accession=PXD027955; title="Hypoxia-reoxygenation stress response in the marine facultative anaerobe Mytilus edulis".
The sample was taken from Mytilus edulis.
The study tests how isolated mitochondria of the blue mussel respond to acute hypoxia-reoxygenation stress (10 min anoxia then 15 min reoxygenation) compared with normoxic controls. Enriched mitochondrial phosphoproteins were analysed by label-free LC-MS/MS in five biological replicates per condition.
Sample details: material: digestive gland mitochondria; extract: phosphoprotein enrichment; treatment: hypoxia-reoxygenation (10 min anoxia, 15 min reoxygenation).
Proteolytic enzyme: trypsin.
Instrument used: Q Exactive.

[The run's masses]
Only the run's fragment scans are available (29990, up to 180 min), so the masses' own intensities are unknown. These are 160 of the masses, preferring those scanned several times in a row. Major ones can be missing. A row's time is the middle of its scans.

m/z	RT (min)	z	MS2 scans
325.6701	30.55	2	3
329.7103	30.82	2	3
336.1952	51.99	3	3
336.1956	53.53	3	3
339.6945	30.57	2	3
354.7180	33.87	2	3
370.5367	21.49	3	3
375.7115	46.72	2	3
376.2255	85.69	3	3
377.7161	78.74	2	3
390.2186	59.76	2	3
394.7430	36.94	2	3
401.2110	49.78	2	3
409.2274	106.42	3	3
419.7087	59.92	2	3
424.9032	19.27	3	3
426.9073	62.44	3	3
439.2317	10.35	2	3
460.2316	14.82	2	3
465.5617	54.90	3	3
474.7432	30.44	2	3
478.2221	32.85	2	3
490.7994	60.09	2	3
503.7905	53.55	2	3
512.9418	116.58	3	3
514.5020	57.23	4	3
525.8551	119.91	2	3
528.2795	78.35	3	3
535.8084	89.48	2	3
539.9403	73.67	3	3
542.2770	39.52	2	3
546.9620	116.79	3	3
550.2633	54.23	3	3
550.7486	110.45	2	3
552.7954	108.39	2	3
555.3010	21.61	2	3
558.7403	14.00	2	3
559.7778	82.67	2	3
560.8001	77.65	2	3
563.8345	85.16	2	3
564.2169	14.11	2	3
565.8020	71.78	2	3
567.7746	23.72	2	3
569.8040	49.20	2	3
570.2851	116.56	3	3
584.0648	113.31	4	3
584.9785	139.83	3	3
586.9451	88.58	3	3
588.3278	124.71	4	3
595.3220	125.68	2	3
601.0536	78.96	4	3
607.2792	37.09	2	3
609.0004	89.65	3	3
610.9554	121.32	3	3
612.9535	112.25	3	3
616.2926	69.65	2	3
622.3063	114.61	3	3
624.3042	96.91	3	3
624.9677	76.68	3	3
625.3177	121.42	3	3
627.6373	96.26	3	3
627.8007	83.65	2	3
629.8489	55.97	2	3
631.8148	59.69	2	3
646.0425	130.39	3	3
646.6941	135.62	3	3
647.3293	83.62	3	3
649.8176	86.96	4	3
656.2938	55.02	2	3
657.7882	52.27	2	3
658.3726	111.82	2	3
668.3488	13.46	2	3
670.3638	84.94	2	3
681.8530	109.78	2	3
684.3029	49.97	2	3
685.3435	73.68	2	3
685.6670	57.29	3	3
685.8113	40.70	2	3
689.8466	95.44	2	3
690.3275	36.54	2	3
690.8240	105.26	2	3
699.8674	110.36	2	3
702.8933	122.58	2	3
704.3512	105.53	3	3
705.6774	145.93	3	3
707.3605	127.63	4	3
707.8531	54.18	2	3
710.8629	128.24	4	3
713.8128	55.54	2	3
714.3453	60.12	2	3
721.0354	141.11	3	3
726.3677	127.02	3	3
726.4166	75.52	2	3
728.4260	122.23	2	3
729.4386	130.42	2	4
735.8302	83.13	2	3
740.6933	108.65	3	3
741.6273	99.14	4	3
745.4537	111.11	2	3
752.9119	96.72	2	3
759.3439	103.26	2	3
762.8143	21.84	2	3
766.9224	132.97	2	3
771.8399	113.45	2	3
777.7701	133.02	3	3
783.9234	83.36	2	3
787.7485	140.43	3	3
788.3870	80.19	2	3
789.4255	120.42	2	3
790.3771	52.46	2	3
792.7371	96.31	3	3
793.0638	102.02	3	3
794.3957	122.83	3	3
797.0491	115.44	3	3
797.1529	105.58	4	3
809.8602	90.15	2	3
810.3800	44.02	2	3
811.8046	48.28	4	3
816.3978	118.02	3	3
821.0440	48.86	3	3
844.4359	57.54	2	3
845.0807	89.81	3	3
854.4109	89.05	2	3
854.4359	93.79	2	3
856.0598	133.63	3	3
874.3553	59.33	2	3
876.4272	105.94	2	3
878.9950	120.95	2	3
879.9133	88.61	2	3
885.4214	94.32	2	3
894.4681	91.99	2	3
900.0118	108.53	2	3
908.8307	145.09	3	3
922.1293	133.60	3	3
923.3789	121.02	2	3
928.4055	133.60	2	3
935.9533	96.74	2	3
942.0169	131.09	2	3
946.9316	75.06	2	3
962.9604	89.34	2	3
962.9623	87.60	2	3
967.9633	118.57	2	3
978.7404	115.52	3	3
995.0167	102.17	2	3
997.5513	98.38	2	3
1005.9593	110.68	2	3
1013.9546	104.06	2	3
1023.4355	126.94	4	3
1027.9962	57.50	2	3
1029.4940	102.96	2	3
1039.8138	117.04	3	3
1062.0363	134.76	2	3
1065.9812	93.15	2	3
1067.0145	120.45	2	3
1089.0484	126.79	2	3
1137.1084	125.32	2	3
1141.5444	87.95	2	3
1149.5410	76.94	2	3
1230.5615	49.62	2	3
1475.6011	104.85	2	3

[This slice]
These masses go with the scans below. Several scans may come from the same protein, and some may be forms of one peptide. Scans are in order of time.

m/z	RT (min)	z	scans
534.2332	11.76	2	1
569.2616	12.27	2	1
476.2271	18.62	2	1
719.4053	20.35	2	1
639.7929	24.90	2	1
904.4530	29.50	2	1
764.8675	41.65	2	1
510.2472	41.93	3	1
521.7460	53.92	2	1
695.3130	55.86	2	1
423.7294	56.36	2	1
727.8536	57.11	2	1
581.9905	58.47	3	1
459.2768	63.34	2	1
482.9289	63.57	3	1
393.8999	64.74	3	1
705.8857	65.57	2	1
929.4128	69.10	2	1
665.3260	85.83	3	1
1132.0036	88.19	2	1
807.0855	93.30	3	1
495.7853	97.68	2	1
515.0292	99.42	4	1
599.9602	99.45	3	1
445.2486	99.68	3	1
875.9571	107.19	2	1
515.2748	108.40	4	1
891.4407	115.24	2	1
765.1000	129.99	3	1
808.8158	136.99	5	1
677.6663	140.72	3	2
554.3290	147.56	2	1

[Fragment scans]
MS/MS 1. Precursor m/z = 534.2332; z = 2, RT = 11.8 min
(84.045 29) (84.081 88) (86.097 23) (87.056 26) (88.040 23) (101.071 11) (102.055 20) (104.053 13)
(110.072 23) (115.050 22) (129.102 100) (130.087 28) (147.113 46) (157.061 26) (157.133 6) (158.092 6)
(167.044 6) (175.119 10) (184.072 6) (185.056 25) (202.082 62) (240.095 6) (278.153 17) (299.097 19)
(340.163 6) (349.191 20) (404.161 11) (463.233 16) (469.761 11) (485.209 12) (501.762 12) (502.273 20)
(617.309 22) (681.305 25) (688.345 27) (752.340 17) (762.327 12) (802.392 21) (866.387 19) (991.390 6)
Candidates, best first:
* SNNAM[Oxidation]ANAMK (confident)
Explained peaks: 84.081 [K-17 immonium], 87.056 [N immonium], 104.053 [M immonium], 129.102 [y1-18], 130.087 [y1-17], 147.113 [y1], 184.072 [b2-18], 185.056 [b2-17], 202.082 [b2], 278.153 [y2], 299.097 [b3-17], 349.191 [y3], 404.161 [int NAM[Oxidation]A], 463.233 [y4], 617.309 [y6-64], 681.305 [y6], 688.345 [y7-64], 752.340 [y7], 802.392 [y8-64], 866.387 [y8]

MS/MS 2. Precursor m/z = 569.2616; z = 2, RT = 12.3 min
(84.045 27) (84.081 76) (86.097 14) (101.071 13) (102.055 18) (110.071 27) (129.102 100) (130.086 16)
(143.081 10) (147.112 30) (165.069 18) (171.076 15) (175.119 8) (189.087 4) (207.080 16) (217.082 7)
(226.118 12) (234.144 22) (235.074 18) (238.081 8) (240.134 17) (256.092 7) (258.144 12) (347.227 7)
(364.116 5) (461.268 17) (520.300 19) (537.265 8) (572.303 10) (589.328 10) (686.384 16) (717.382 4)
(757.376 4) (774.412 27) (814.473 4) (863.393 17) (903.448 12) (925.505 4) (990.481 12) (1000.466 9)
Candidates, best first:
* M[Oxidation]SEGQQNLSK (confident)
Explained peaks: 84.045 [E-18 immonium], 84.081 [K-17 immonium], 86.097 [L/I immonium], 101.071 [Q immonium], 102.055 [E immonium], 129.102 [y1-18], 130.086 [y1-17], 147.112 [y1], 171.076 [b2-64], 207.080 [a2], 234.144 [y2], 235.074 [b2], 347.227 [y3], 364.116 [b3], 461.268 [y4], 537.265 [precursor-64(2+)], 572.303 [y5-17], 589.328 [y5], 717.382 [y6], 757.376 [y7-17], 774.412 [y7], 903.448 [y8], 990.481 [y9]

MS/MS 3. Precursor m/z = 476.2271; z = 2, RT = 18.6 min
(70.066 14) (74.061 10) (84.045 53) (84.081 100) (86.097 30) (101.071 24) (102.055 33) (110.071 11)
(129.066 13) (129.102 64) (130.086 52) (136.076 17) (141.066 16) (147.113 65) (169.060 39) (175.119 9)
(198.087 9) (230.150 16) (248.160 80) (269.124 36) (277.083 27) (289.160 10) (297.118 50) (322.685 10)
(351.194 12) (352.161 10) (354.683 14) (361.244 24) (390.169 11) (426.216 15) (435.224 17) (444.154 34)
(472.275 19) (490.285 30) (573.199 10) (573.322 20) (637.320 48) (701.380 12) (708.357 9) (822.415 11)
Candidates, best first:
* EGGAM[Oxidation]ELTK (confident)
Explained peaks: 74.061 [T immonium], 84.045 [E-18 immonium], 84.081 [K-17 immonium], 86.097 [L/I immonium], 101.071 [int GA-28], 102.055 [a1], 129.066 [int GA], 129.102 [y1-18], 130.086 [y1-17], 147.113 [y1], 169.060 [b2-18], 230.150 [y2-18], 248.160 [y2], 277.083 [int M[Oxidation]E], 297.118 [b4-18], 322.685 [y6-64(2+)], 354.683 [y6(2+)], 361.244 [y3], 390.169 [int M[Oxidation]EL], 444.154 [b5-18], 472.275 [y4-18], 490.285 [y4], 573.199 [b6-18], 573.322 [y5-64], 637.320 [y5], 701.380 [y7-64], 708.357 [y6]

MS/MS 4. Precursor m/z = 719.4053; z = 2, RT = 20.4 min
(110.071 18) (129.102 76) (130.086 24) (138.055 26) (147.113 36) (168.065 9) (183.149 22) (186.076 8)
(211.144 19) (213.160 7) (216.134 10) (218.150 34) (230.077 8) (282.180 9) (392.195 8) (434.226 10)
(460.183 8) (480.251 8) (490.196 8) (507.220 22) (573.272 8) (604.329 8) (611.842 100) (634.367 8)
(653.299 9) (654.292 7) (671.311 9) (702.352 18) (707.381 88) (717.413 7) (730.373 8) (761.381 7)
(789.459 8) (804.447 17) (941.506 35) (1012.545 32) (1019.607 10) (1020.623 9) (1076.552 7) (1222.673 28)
Candidates, best first:
* SKPLAHSIAVSEAK (confident)
Explained peaks: 110.071 [H immonium], 129.102 [y1-18], 130.086 [y1-17], 147.113 [y1], 183.149 [int PL-28], 211.144 [int PL], 216.134 [b2], 218.150 [y2], 282.180 [int PLA], 434.226 [y4], 604.329 [y6], 611.842 [y12(2+)], 634.367 [b6], 717.413 [y7], 804.447 [y8], 941.506 [y9], 1012.545 [y10], 1222.673 [y12]

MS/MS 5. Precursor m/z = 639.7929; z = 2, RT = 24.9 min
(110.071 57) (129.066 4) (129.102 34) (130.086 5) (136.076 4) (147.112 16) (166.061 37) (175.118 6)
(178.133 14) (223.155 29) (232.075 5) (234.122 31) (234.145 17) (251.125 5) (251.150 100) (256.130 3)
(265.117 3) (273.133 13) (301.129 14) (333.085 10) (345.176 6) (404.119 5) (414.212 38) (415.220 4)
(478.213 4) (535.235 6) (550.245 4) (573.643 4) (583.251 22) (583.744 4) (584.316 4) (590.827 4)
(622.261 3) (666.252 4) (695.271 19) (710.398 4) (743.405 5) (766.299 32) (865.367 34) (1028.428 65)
Candidates, best first:
* LHYVAC[Carbamidomethyl]GDESK (confident)
Explained peaks: 110.071 [H immonium], 129.102 [y1-18], 130.086 [y1-17], 136.076 [Y immonium], 147.112 [y1], 223.155 [a2], 232.075 [int AC[Carbamidomethyl]], 234.145 [y2], 251.150 [b2], 273.133 [int HY-28], 301.129 [int HY], 333.085 [int C[Carbamidomethyl]GD], 345.176 [y3-18], 414.212 [b3], 478.213 [y4], 535.235 [y5], 583.251 [y10(2+)], 584.316 [b5], 695.271 [y6], 766.299 [y7], 865.367 [y8], 1028.428 [y9]

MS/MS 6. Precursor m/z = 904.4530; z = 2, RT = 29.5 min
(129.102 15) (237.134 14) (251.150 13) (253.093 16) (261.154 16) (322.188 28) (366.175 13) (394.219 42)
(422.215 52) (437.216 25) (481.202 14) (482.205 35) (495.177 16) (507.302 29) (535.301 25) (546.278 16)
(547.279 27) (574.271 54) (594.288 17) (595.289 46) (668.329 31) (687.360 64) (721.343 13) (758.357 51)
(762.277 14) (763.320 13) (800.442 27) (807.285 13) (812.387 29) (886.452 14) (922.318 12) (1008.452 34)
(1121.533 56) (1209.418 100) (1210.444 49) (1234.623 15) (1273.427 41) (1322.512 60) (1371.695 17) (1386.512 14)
Candidates, best first:
* LAHDHILSAESSSAQNK (confident)
Explained peaks: 129.102 [y1-18], 261.154 [y2], 322.188 [b3], 366.175 [int DHI], 437.216 [b4], 546.278 [a5], 547.279 [y5], 574.271 [b5], 687.360 [b6], 721.343 [y7], 800.442 [b7], 812.387 [y15(2+)], 1008.452 [y10], 1121.533 [y11], 1234.623 [y12], 1371.695 [y13]

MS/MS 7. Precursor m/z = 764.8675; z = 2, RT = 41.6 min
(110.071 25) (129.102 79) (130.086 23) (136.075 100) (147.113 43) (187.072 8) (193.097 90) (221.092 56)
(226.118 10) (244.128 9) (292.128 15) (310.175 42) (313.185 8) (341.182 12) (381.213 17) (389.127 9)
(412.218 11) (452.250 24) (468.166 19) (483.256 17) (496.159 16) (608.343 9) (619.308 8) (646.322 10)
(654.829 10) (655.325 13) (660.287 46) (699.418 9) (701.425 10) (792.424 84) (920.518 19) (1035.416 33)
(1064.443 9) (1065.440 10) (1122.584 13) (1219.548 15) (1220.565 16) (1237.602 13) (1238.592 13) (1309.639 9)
Candidates, best first:
* GYADSDKPSGVAAYK (confident)
Explained peaks: 129.102 [y1-18], 130.086 [y1-17], 136.075 [Y immonium], 147.113 [y1], 187.072 [int AD], 193.097 [a2], 221.092 [b2], 244.128 [int DK], 292.128 [b3], 310.175 [y2], 313.185 [int KPS], 341.182 [int DKP], 381.213 [y3], 389.127 [int ADSD], 412.218 [int PSGVA], 452.250 [y4], 483.256 [int PSGVAA], 608.343 [y6], 619.308 [y12(2+)], 654.829 [y13(2+)], 655.325 [y13(2+) M+1], 792.424 [y8], 920.518 [y9], 1122.584 [y11], 1219.548 [b13], 1220.565 [y12-17], 1237.602 [y12]

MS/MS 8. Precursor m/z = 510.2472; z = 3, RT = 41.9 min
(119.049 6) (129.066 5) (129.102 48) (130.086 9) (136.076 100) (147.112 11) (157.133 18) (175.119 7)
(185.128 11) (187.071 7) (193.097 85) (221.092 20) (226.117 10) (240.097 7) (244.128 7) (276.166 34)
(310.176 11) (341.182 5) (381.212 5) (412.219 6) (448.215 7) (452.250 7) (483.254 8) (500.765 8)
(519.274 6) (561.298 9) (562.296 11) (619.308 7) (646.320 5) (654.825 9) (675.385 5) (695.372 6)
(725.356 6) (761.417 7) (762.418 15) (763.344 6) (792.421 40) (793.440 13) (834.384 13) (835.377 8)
Same neutral mass as scan 7, in a different charge state and at about the same time. Shared peaks include that scan's b2, y1, y2, y3, y4, y8, y12(2+) and y13(2+).
Candidates, best first:
* GYADSDKPSGVAAYK (confident)
Explained peaks: 129.102 [y1-18], 130.086 [y1-17], 136.076 [Y immonium], 147.112 [y1], 187.071 [int AD], 193.097 [a2], 221.092 [b2], 244.128 [int DK], 276.166 [y5(2+)], 310.176 [y2], 341.182 [int DKP], 381.212 [y3], 412.219 [int PSGVA], 452.250 [y4], 483.254 [int PSGVAA], 619.308 [y12(2+)], 654.825 [y13(2+)], 695.372 [y7], 792.421 [y8]

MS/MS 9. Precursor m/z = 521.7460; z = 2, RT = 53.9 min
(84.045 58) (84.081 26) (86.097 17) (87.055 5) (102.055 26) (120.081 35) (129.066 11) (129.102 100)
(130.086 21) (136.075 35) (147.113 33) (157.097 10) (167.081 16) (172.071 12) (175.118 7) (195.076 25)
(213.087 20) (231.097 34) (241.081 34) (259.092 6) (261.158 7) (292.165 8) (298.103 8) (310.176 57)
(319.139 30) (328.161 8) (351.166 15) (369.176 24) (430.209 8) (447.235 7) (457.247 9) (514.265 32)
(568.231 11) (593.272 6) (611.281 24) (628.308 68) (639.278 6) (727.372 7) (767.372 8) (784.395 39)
Candidates, best first:
* EEGVNGFYK (confident)
Explained peaks: 84.045 [E-18 immonium], 84.081 [K-17 immonium], 87.055 [N immonium], 102.055 [a1], 120.081 [F immonium], 129.102 [y1-18], 130.086 [y1-17], 136.075 [Y immonium], 147.113 [y1], 157.097 [int GV], 172.071 [int NG], 231.097 [a2], 241.081 [b2-18], 259.092 [b2], 292.165 [y2-18], 298.103 [b3-18], 310.176 [y2], 319.139 [int NGF], 328.161 [int GVNG], 457.247 [y3], 514.265 [y4], 568.231 [b6-18], 611.281 [y5-17], 628.308 [y5], 727.372 [y6], 767.372 [y7-17], 784.395 [y7]

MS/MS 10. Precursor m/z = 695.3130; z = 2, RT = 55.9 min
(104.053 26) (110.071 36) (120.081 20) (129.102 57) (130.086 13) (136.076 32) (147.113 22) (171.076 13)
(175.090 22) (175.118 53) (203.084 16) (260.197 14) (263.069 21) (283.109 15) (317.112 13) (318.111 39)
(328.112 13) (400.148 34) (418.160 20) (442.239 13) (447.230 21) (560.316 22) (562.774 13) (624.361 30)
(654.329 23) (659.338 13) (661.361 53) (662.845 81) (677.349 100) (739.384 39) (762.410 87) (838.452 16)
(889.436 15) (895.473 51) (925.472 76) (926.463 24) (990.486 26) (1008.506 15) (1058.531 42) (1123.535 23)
Candidates, best first:
* MADM[Oxidation]YTTLNASR (confident)
Explained peaks: 104.053 [M immonium], 136.076 [Y immonium], 175.090 [a2], 175.118 [y1], 203.084 [b2], 318.111 [b3], 447.230 [y4], 560.316 [y5], 661.361 [y6], 762.410 [y7], 925.472 [y8], 1008.506 [y9-64], 1123.535 [y10-64]

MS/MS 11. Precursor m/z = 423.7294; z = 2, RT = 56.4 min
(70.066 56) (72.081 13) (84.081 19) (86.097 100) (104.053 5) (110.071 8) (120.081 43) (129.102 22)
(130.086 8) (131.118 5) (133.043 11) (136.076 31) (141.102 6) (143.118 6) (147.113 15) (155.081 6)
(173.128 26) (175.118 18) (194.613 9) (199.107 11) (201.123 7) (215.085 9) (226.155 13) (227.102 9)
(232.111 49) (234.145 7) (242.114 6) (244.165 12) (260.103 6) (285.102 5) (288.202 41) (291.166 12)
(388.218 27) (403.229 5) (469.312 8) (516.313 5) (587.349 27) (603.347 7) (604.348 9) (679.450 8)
Candidates, best first:
* C[Carbamidomethyl]VAIDLR (confident)
Explained peaks: 72.081 [V immonium], 86.097 [L/I immonium], 133.043 [a1], 175.118 [y1], 232.111 [a2], 260.103 [b2], 288.202 [y2], 403.229 [y3], 516.313 [y4], 587.349 [y5]

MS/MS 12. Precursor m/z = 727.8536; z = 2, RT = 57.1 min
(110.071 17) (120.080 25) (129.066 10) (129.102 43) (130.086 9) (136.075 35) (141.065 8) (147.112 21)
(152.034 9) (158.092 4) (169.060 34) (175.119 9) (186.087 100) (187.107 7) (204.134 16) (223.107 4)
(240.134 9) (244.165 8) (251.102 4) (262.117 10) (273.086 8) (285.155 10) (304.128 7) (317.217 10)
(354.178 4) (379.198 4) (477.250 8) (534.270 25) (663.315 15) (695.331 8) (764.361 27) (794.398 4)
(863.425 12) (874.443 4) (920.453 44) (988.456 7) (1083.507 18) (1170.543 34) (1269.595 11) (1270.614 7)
Candidates, best first:
* GQVSYGVTEGC[Carbamidomethyl]IGK (confident)
Explained peaks: 129.102 [y1-18], 130.086 [y1-17], 136.075 [Y immonium], 147.112 [y1], 158.092 [a2], 169.060 [b2-17], 186.087 [b2], 187.107 [y2-17], 204.134 [y2], 223.107 [int SY-28], 251.102 [int SY], 285.155 [b3], 317.217 [y3], 354.178 [b4-18], 477.250 [y4], 534.270 [y5], 663.315 [y6], 764.361 [y7], 863.425 [y8], 920.453 [y9], 1083.507 [y10], 1170.543 [y11], 1269.595 [y12]

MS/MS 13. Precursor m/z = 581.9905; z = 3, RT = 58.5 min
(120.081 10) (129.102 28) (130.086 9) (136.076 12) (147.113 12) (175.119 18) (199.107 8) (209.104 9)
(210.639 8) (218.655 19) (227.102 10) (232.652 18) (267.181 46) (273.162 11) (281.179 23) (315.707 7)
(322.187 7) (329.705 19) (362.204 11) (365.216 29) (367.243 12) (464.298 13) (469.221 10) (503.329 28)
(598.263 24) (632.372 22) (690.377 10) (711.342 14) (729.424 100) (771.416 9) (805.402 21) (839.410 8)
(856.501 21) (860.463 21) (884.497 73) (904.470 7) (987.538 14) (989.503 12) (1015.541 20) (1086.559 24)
Candidates, best first:
* LPRPPPPEMPESLKR (confident)
Explained peaks: 175.119 [y1], 199.107 [int PE-28], 227.102 [int PE], 232.652 [b4(2+)], 281.179 [b5(2+)], 329.705 [b6(2+)], 365.216 [y6(2+)], 367.243 [b3], 464.298 [b4], 503.329 [y4], 632.372 [y5], 729.424 [y6], 856.501 [a8], 860.463 [y7], 884.497 [b8], 987.538 [a9], 989.503 [y8], 1015.541 [b9], 1086.559 [y9]

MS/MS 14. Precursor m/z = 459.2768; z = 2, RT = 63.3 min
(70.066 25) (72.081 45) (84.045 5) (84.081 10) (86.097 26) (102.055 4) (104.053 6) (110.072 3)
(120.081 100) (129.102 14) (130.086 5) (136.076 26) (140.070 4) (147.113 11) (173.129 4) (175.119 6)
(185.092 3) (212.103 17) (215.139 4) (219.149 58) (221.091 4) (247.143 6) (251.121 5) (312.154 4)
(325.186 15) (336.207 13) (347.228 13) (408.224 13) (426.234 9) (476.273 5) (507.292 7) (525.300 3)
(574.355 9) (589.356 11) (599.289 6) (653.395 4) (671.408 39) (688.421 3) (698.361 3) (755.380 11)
Candidates, best first:
* FVPNLTVK (fairly confident)
Explained peaks: 70.066 [P immonium], 72.081 [V immonium], 84.081 [K-17 immonium], 86.097 [L/I immonium], 120.081 [F immonium], 129.102 [y1-18], 130.086 [y1-17], 147.113 [y1], 212.103 [int PN], 215.139 [int LT], 219.149 [a2], 247.143 [b2], 325.186 [int PNL], 336.207 [y6(2+)], 347.228 [y3], 426.234 [int PNLT], 525.300 [int PNLTV], 574.355 [y5], 653.395 [y6-18], 671.408 [y6]

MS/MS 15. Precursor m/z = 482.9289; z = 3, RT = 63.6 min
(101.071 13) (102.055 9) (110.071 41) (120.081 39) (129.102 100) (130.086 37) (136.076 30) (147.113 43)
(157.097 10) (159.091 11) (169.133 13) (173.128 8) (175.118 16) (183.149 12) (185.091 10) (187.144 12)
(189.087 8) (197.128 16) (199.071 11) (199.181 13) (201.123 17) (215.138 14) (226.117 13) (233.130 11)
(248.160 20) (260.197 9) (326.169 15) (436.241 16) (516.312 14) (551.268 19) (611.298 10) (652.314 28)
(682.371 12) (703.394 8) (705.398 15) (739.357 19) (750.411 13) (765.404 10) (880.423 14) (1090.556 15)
Candidates, best first:
* LDKPLDLTDSTTK (confident)
Explained peaks: 129.102 [y1-18], 130.086 [y1-17], 147.113 [y1], 201.123 [a2], 248.160 [y2], 326.169 [int PLD], 436.241 [y4], 551.268 [y5], 652.314 [y6], 682.371 [b6], 765.404 [y7], 880.423 [y8], 1090.556 [y10]

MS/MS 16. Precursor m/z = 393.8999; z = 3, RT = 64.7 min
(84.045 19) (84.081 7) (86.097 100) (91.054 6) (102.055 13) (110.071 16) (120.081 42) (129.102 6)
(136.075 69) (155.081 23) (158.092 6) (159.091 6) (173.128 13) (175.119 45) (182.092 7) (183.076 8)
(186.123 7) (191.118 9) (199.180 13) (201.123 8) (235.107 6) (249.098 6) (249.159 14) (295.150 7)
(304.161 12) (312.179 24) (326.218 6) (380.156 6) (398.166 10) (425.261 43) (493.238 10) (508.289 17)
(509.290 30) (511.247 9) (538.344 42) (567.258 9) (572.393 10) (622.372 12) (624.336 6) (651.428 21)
Candidates, best first:
* QAESLLLIHR (confident)
Explained peaks: 84.045 [E-18 immonium], 86.097 [L/I immonium], 102.055 [E immonium], 110.071 [H immonium], 158.092 [y1-17], 173.128 [int SL-28], 175.119 [y1], 182.092 [b2-18], 183.076 [b2-17], 201.123 [int SL], 295.150 [y2-17], 312.179 [y2], 326.218 [y5(2+)], 398.166 [b4-18], 425.261 [y3], 511.247 [b5-18], 538.344 [y4], 624.336 [b6-18], 651.428 [y5]

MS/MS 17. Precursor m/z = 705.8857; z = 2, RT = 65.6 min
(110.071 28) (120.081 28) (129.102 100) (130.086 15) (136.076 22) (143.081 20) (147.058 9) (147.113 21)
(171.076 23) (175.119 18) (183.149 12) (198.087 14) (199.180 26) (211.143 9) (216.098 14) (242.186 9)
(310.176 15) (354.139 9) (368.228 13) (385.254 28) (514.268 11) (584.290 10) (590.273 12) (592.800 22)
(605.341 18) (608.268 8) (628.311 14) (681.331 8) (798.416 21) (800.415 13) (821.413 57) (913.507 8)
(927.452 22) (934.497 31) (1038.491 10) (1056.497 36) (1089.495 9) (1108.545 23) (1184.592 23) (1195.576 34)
Candidates, best first:
* ILKEE[Methyl]GVNGFYK (tentative)
Explained peaks: 120.081 [F immonium], 129.102 [y1-18], 130.086 [y1-17], 136.076 [Y immonium], 147.113 [y1], 199.180 [a2], 310.176 [y2], 514.268 [y4], 584.290 [y10-17(2+)], 592.800 [y10(2+)], 628.311 [y5], 927.452 [y8], 1038.491 [y9-18], 1056.497 [y9], 1184.592 [y10]

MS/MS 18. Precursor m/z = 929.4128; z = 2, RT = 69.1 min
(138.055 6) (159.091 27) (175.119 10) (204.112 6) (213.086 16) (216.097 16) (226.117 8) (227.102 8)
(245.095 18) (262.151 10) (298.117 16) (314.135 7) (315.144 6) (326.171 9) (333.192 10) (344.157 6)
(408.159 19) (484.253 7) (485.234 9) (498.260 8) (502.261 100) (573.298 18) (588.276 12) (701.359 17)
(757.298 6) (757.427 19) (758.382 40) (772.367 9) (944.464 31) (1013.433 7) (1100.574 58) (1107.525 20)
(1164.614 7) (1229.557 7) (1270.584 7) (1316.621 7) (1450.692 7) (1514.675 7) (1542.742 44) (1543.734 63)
Candidates, best first:
* TNQPM[Oxidation]YYWGGAAPGSNK (confident)
Explained peaks: 159.091 [W immonium], 216.097 [b2], 226.117 [int QP], 245.095 [int PM[Oxidation]], 344.157 [b3], 408.159 [int PM[Oxidation]Y], 484.253 [y5-18], 485.234 [y5-17], 502.261 [y5], 573.298 [y6], 701.359 [y8], 757.298 [int PM[Oxidation]YYW], 758.382 [y9], 944.464 [y10], 1107.525 [y11], 1270.584 [y12], 1514.675 [y14]

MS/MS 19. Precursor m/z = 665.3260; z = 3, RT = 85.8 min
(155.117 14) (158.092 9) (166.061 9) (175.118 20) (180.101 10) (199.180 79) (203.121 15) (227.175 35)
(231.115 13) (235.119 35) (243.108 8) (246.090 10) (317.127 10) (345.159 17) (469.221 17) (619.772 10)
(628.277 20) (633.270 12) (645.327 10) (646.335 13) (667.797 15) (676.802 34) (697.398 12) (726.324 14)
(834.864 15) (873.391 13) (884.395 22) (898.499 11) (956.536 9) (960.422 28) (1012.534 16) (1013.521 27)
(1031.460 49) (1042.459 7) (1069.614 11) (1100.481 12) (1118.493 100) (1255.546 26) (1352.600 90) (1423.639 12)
Candidates, best first: unassigned

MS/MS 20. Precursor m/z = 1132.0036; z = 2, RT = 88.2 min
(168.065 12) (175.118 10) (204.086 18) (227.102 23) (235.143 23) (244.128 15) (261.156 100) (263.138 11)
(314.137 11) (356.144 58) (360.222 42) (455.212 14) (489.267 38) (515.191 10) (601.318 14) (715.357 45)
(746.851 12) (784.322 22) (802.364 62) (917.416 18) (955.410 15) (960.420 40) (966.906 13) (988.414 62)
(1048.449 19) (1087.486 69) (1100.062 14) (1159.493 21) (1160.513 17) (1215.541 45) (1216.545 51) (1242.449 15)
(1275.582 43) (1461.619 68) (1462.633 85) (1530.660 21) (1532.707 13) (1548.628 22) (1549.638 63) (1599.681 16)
Candidates, best first:
* YVEDASHWVQMDSPEEVNK (confident)
Explained peaks: 227.102 [int PE], 235.143 [a2], 244.128 [y2-17], 261.156 [y2], 263.138 [b2], 356.144 [int PEE], 360.222 [y3], 455.212 [int PEEV], 489.267 [y4], 715.357 [y6], 784.322 [b7-18], 917.416 [y8], 960.420 [a8], 988.414 [b8], 1048.449 [y9], 1087.486 [b9], 1159.493 [y10-17], 1215.541 [b10], 1216.545 [b10 M+1], 1275.582 [y11], 1461.619 [b12], 1462.633 [b12 M+1], 1548.628 [b13]

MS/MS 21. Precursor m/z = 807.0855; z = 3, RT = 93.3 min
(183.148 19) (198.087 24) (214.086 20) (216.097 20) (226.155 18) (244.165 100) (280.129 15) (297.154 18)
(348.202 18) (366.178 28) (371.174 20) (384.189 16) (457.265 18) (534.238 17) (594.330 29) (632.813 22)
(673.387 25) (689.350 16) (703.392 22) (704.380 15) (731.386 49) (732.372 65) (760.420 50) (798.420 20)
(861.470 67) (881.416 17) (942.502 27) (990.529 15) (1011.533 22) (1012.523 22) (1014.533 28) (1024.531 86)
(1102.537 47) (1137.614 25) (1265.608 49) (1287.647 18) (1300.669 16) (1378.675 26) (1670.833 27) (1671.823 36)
Candidates, best first:
* QSVSPLHPIC[Carbamidomethyl]YIYTSGTTGLPK (fairly confident)
Explained peaks: 198.087 [b2-18], 216.097 [b2], 226.155 [y2-18], 244.165 [y2], 297.154 [b3-18], 348.202 [int PLH], 371.174 [int PIC[Carbamidomethyl]], 384.189 [b4-18], 534.238 [int PIC[Carbamidomethyl]Y], 594.330 [b6-18], 632.813 [b11-18(2+)], 673.387 [y7], 689.350 [b12-18(2+)], 731.386 [b7-18], 732.372 [b7-17], 760.420 [y8], 861.470 [y9], 942.502 [b9-17], 1024.531 [y10], 1102.537 [b10-17], 1137.614 [y11], 1265.608 [b11-17], 1300.669 [y12], 1378.675 [b12-17], 1670.833 [y15], 1671.823 [y15 M+1]

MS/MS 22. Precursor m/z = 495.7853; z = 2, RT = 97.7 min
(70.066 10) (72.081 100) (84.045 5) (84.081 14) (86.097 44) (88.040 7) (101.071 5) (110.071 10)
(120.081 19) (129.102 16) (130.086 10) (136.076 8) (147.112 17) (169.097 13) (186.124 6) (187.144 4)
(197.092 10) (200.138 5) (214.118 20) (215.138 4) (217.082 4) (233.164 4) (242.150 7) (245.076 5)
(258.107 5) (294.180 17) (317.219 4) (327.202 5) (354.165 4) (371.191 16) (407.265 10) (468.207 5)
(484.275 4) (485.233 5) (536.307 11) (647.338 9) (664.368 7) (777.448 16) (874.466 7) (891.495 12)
Candidates, best first:
* VNLQELFK (confident)
Explained peaks: 72.081 [V immonium], 84.045 [E-18 immonium], 84.081 [K-17 immonium], 86.097 [L/I immonium], 101.071 [Q immonium], 120.081 [F immonium], 129.102 [y1-18], 130.086 [y1-17], 147.112 [y1], 186.124 [a2], 197.092 [b2-17], 214.118 [b2], 242.150 [int LQ], 258.107 [int QE], 294.180 [y2], 327.202 [b3], 371.191 [int LQE], 407.265 [y3], 484.275 [int LQEL], 485.233 [int NLQE], 536.307 [y4], 647.338 [y5-17], 664.368 [y5], 777.448 [y6], 874.466 [y7-17], 891.495 [y7]

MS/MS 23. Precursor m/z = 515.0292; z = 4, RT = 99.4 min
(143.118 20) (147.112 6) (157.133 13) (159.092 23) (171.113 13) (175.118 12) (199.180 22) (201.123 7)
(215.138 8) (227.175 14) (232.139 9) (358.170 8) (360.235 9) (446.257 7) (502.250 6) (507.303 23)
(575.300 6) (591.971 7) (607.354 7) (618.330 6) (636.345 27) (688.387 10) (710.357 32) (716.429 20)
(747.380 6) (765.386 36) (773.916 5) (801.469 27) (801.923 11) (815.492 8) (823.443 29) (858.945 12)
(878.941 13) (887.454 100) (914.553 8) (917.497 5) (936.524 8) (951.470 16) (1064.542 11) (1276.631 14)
Candidates, best first:
* VAIGNGLRPDIWEEFKGR (confident)
Explained peaks: 143.118 [a2], 159.092 [W immonium], 171.113 [b2], 175.118 [y1], 232.139 [y2], 360.235 [y3], 507.303 [y4], 591.971 [y15(3+)], 607.354 [b7-18], 618.330 [y5-18], 636.345 [y5], 747.380 [y6-18], 765.386 [y6], 801.923 [y13(2+)], 858.945 [y14(2+)], 878.941 [y15-17(2+)], 887.454 [y15(2+)], 951.470 [y7], 1064.542 [y8], 1276.631 [y10]

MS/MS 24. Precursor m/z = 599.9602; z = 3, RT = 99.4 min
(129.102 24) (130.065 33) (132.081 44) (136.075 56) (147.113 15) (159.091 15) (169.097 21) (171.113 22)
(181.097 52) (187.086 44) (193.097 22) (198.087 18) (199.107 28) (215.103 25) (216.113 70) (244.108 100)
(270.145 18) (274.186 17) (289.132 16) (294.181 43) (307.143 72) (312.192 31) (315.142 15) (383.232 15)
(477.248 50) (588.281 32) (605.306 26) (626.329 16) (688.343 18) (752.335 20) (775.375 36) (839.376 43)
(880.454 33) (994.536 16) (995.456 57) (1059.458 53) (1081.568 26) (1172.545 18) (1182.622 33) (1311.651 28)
Candidates, best first:
* GWAPTLIGYSM[Oxidation]QGIC[Carbamidomethyl]K (confident)
Explained peaks: 129.102 [y1-18], 136.075 [Y immonium], 147.113 [y1], 159.091 [W immonium], 169.097 [int AP], 171.113 [int IG], 181.097 [int PT-18], 199.107 [int PT], 216.113 [a2], 244.108 [b2], 270.145 [int APT], 289.132 [y2-18], 294.181 [int PTL-18], 307.143 [y2], 312.192 [int PTL], 315.142 [b3], 383.232 [int APTL], 477.248 [y4], 588.281 [y5-17], 605.306 [y5], 626.329 [b6], 688.343 [y6-64], 752.335 [y6], 775.375 [y7-64], 839.376 [y7], 995.456 [y9-64], 1059.458 [y9], 1172.545 [y10]

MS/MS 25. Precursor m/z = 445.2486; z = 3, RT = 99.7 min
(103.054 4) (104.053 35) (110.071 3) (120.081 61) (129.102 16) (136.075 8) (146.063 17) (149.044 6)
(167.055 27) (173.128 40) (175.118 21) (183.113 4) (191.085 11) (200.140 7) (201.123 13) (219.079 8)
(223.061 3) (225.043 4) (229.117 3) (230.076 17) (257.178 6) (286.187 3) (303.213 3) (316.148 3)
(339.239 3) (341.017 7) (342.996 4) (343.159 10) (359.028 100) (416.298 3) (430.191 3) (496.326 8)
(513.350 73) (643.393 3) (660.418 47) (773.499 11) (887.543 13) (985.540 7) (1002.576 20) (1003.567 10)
Candidates, best first:
* MSIDNIFPLKR (confident)
Explained peaks: 104.053 [M immonium], 120.081 [F immonium], 173.128 [int SI-28], 175.118 [y1], 183.113 [int SI-18], 191.085 [a2], 200.140 [y3-17(2+)], 201.123 [int SI], 219.079 [b2], 229.117 [int ID], 230.076 [int DN], 257.178 [y4(2+)], 286.187 [y2-17], 303.213 [y2], 316.148 [int SID], 339.239 [int PLK], 343.159 [int IDN], 416.298 [y3], 430.191 [int SIDN], 496.326 [y4-17], 513.350 [y4], 643.393 [y5-17], 660.418 [y5], 773.499 [y6], 887.543 [y7], 985.540 [y8-17], 1002.576 [y8]

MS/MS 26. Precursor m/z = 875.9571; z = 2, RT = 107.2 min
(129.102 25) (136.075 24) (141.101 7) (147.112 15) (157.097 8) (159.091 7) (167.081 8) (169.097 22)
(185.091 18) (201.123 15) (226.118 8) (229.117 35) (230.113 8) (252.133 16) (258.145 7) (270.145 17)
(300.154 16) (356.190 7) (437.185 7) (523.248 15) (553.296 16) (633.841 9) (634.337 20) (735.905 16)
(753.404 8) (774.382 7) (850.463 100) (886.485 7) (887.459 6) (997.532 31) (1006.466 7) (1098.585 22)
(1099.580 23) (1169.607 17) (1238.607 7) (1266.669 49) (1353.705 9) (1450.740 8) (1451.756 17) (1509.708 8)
Candidates, best first:
* IDAPSPATFPSIGSYVK selected as M+1 (confident)
Explained peaks: 129.102 [y1-18], 136.075 [Y immonium], 141.101 [int AP-28], 147.112 [y1], 157.097 [int PS-28], 167.081 [int PS-18], 169.097 [int AP], 185.091 [int PS], 201.123 [a2], 229.117 [b2], 252.133 [int PAT-18], 258.145 [int SIG], 270.145 [int PAT], 300.154 [b3], 553.296 [y5], 633.841 [y12(2+)], 634.337 [y12(2+) M+1], 753.404 [y7], 850.463 [y8], 997.532 [y9], 1098.585 [y10], 1099.580 [y10 M+1], 1169.607 [y11], 1266.669 [y12], 1353.705 [y13], 1450.740 [y14]

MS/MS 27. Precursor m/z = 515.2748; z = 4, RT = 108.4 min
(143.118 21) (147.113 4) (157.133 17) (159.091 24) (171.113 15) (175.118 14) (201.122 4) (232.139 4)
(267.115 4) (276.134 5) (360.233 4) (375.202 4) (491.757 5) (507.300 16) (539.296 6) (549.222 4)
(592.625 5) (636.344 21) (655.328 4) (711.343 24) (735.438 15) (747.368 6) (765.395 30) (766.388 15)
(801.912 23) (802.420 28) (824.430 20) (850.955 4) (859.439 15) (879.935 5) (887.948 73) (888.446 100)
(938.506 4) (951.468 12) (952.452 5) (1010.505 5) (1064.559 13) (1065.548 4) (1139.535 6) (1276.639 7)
Compared with scan 23, the neutral mass is about 0.98 Da heavier. Recurring here: that scan's y3, y4, y5, y6, y7, y8, y10 and y13(2+). Shifted by that mass, divided by the ion's charge: scan 23's y14(2+) to 859.439, y15(2+) to 887.948.
Candidates, best first:
* VAIGN[Deamidated]GLRPDIWEEFKGR (fairly confident)
Explained peaks: 143.118 [a2], 159.091 [W immonium], 171.113 [b2], 175.118 [y1], 232.139 [y2], 360.233 [y3], 507.300 [y4], 636.344 [y5], 747.368 [y6-18], 765.395 [y6], 801.912 [y13(2+)], 802.420 [y13(2+) M+1], 859.439 [y14(2+)], 887.948 [y15(2+)], 888.446 [y15(2+) M+1], 951.468 [y7], 1064.559 [y8], 1276.639 [y10]

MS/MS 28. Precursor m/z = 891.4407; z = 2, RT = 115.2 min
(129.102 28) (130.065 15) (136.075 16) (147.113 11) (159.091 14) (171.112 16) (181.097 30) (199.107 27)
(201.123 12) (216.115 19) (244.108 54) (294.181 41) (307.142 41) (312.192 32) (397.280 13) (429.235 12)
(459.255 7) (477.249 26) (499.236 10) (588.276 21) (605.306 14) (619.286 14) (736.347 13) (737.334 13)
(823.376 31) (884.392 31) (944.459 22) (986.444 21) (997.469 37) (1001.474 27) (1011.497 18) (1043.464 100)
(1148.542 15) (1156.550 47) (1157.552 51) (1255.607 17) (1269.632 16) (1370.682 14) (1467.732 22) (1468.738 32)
Compared with scan 24, the neutral mass is about 15.99 Da lighter. The peaks in common include that scan's b2, y1, y2, y4 and y5. Moved by the same mass: scan 24's y6 to 736.347, y7 to 823.376, y9 to 1043.464, y10 to 1156.550.
Candidates, best first:
* GWAPTLIGYSMQGIC[Carbamidomethyl]K (confident)
Explained peaks: 129.102 [y1-18], 136.075 [Y immonium], 147.113 [y1], 159.091 [W immonium], 171.112 [int IG], 181.097 [int PT-18], 199.107 [int PT], 216.115 [a2], 244.108 [b2], 294.181 [int PTL-18], 307.142 [y2], 312.192 [int PTL], 477.249 [y4], 588.276 [y5-17], 605.306 [y5], 736.347 [y6], 823.376 [y7], 986.444 [y8], 1043.464 [y9], 1156.550 [y10], 1157.552 [y10 M+1], 1269.632 [y11], 1370.682 [y12], 1467.732 [y13], 1468.738 [y13 M+1]

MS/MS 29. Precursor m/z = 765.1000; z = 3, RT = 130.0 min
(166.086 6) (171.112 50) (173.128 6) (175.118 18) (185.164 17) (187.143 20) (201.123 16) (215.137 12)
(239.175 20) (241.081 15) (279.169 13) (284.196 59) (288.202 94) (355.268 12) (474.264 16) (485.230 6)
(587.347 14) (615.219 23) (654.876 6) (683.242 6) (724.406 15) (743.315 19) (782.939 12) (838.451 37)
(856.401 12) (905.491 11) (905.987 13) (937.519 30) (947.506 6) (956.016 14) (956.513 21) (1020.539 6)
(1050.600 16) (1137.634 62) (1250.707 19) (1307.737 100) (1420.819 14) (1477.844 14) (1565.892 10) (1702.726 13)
Candidates, best first:
* VALVTGSTSGIGLSIVNHLADLR (confident)
Explained peaks: 171.112 [b2], 173.128 [int VT-28], 175.118 [y1], 201.123 [int VT], 284.196 [b3], 288.202 [y2], 474.264 [y4], 587.347 [y5], 724.406 [y6], 782.939 [y15(2+)], 838.451 [y7], 905.491 [y18(2+)], 905.987 [y18(2+) M+1], 937.519 [y8], 947.506 [y19-17(2+)], 956.016 [y19(2+)], 956.513 [y19(2+) M+1], 1050.600 [y9], 1137.634 [y10], 1250.707 [y11], 1307.737 [y12], 1420.819 [y13], 1477.844 [y14]

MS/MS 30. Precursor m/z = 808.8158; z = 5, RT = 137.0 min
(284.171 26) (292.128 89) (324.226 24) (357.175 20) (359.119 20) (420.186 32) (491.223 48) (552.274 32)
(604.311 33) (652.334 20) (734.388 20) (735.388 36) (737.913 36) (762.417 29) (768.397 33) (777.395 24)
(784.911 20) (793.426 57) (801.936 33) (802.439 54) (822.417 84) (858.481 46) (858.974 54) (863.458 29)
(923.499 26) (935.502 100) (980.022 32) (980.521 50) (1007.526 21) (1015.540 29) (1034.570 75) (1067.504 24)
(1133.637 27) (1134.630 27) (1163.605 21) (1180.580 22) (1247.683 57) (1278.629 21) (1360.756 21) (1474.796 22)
Candidates, best first:
* YQQAITPIHSLVDSVNDEANELQNLNVVLSHTNVHK (confident)
Explained peaks: 284.171 [y2], 292.128 [b2], 357.175 [int NEL], 359.119 [int NDE], 420.186 [b3], 491.223 [b4], 604.311 [b5], 735.388 [y6], 737.913 [y13(2+)], 768.397 [b14-18(2+)], 777.395 [b14(2+)], 793.426 [y14-17(2+)], 801.936 [y14(2+)], 802.439 [y14(2+) M+1], 822.417 [y7], 858.481 [y15(2+)], 935.502 [y8], 980.022 [y17(2+)], 980.521 [y17(2+) M+1], 1015.540 [y18(2+)], 1034.570 [y9], 1133.637 [y10], 1247.683 [y11], 1278.629 [y23-18(2+)], 1360.756 [y12], 1474.796 [y13]

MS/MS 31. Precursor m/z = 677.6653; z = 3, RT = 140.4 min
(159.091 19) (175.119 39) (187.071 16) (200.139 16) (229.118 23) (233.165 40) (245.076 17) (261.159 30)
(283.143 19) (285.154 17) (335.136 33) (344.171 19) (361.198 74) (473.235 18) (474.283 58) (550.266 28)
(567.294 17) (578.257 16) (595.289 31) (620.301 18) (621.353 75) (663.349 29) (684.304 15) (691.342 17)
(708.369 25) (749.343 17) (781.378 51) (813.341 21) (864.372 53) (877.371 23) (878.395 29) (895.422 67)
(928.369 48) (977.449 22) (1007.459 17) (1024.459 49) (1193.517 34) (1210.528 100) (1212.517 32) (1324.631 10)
Candidates, best first:
* IFYGNLLGEENC[Carbamidomethyl]FLWR (confident)
Explained peaks: 159.091 [W immonium], 175.119 [y1], 187.071 [int GE], 233.165 [a2], 261.159 [b2], 285.154 [int GNL], 335.136 [int YGN], 344.171 [y2-17], 361.198 [y2], 474.283 [y3], 567.294 [a5], 578.257 [b5-17], 595.289 [b5], 621.353 [y4], 691.342 [b6-17], 708.369 [b6], 781.378 [y5], 878.395 [y6-17], 895.422 [y6], 1024.459 [y7], 1210.528 [y9]

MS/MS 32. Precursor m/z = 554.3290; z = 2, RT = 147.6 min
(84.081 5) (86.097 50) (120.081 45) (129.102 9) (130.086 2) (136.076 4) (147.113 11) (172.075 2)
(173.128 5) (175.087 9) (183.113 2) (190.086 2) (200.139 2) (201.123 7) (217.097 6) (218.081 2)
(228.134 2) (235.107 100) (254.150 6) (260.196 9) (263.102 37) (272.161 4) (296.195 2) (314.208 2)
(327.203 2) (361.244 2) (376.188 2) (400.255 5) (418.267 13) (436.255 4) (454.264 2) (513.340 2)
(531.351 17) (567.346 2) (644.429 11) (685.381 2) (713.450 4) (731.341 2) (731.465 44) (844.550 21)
Candidates, best first: no reliable match

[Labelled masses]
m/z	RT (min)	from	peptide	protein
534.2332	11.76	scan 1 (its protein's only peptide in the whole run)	SNNAM[Oxidation]ANAMK	CHMP2A (A0A8S3UVS7) (rests on one peptide)
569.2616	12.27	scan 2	M[Oxidation]SEGQQNLSK	SH2 domain-containing protein (A0A8S3USY5)
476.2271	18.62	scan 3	EGGAM[Oxidation]ELTK	SLC25A3 (A0A8S3VLU2)
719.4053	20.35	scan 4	SKPLAHSIAVSEAK	long-chain-fatty-acid--CoA ligase (A0A8S3TI71)
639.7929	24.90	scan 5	LHYVAC[Carbamidomethyl]GDESK	EPHX4 (A0A8S3ULQ1)
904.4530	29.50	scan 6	LAHDHILSAESSSAQNK	RAB8A (A0A8S3Q4M6)
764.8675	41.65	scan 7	GYADSDKPSGVAAYK	EPHX4 (A0A8S3ULQ1)
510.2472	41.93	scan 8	GYADSDKPSGVAAYK	EPHX4 (A0A8S3ULQ1)
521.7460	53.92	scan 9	EEGVNGFYK	SLC25A3 (A0A8S3VLU2)
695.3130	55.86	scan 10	MADM[Oxidation]YTTLNASR	Isovaleryl-CoA dehydrogenase, mitochondrial (A0A8S3S9V9)
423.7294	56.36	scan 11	C[Carbamidomethyl]VAIDLR	EPHX4 (A0A8S3ULQ1)
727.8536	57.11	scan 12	GQVSYGVTEGC[Carbamidomethyl]IGK	CNTNAP2 (A0A8S3TT67)
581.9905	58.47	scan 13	LPRPPPPEMPESLKR	SLC25A3 (A0A8S3VLU2)
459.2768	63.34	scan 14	FVPNLTVK	EPHX4 (A0A8S3ULQ1)
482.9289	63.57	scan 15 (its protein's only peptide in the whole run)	LDKPLDLTDSTTK	Uncharacterized protein (A0A8S3QEK0) (rests on one peptide)
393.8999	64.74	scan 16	QAESLLLIHR	SH2 domain-containing protein (A0A8S3USY5)
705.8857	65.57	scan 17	ILKEE[Methyl]GVNGFYK (only a guess)	SLC25A3 (A0A8S3VLU2), if the peptide is right
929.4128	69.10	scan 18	TNQPM[Oxidation]YYWGGAAPGSNK	CNTNAP2 (A0A8S3TT67)
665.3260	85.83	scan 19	unknown	-
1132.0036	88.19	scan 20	YVEDASHWVQMDSPEEVNK	EPHX4 (A0A8S3ULQ1)
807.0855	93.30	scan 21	QSVSPLHPIC[Carbamidomethyl]YIYTSGTTGLPK	long-chain-fatty-acid--CoA ligase (A0A8S3TI71)
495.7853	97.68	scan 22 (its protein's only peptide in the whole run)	VNLQELFK	Peroxiredoxin-5 (A0A8S3UBW2) (rests on one peptide)
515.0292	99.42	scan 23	VAIGNGLRPDIWEEFKGR	long-chain-fatty-acid--CoA ligase (A0A8S3TI71)
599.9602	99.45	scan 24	GWAPTLIGYSM[Oxidation]QGIC[Carbamidomethyl]K	SLC25A3 (A0A8S3VLU2)
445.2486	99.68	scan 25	MSIDNIFPLKR	CNTNAP2 (A0A8S3TT67)
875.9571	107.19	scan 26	IDAPSPATFPSIGSYVK selected as M+1	CNTNAP2 (A0A8S3TT67)
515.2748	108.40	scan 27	VAIGN[Deamidated]GLRPDIWEEFKGR	long-chain-fatty-acid--CoA ligase (A0A8S3TI71)
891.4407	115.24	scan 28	GWAPTLIGYSMQGIC[Carbamidomethyl]K	SLC25A3 (A0A8S3VLU2)
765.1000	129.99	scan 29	VALVTGSTSGIGLSIVNHLADLR	3-oxoacyl-[acyl-carrier-protein] reductase (A0A8S3R377)
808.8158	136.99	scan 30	YQQAITPIHSLVDSVNDEANELQNLNVVLSHTNVHK	Dystrophin, isoforms A/C/F/G/H,Dystrophin-related protein 2,Utrophin,Dystrophin,Dystrophin, isoform E,Dystrophin, isoform B,Dystrophin, isoform D (A0A8S3QP07)
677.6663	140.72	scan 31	IFYGNLLGEENC[Carbamidomethyl]FLWR	SLC25A3 (A0A8S3VLU2)
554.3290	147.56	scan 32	unknown	-

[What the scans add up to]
- Scans 2 and 16: 2 peptides of SH2 domain-containing protein (MEDL_60493, A0A8S3USY5). These scans cover residues 352-361 and 511-520 of its 601 residues.
- Scans 3, 9, 13, 24, 28 and 31: 5 peptides of SLC25A3 (MEDL_67420, A0A8S3VLU2). These scans cover residues 157-181, 190-205, 254-262 and 386-400 of its 404 residues. Scan 17 may belong here too.
- Scans 4, 21, 23 and 27: 3 peptides of long-chain-fatty-acid--CoA ligase (MEDL_45892, A0A8S3TI71). These scans cover residues 140-153, 214-235 and 337-354 of its 592 residues.
- Scans 5, 7, 8, 11, 14 and 20: 5 peptides of EPHX4 (MEDL_55303, A0A8S3ULQ1). These scans cover residues 48-58, 87-108 and 294-320 of its 328 residues.
- Scans 12, 18, 25 and 26: 4 peptides of CNTNAP2 (MEDL_49520, A0A8S3TT67). These scans cover residues 376-392, 723-739, 972-985 and 1176-1186 of its 1314 residues.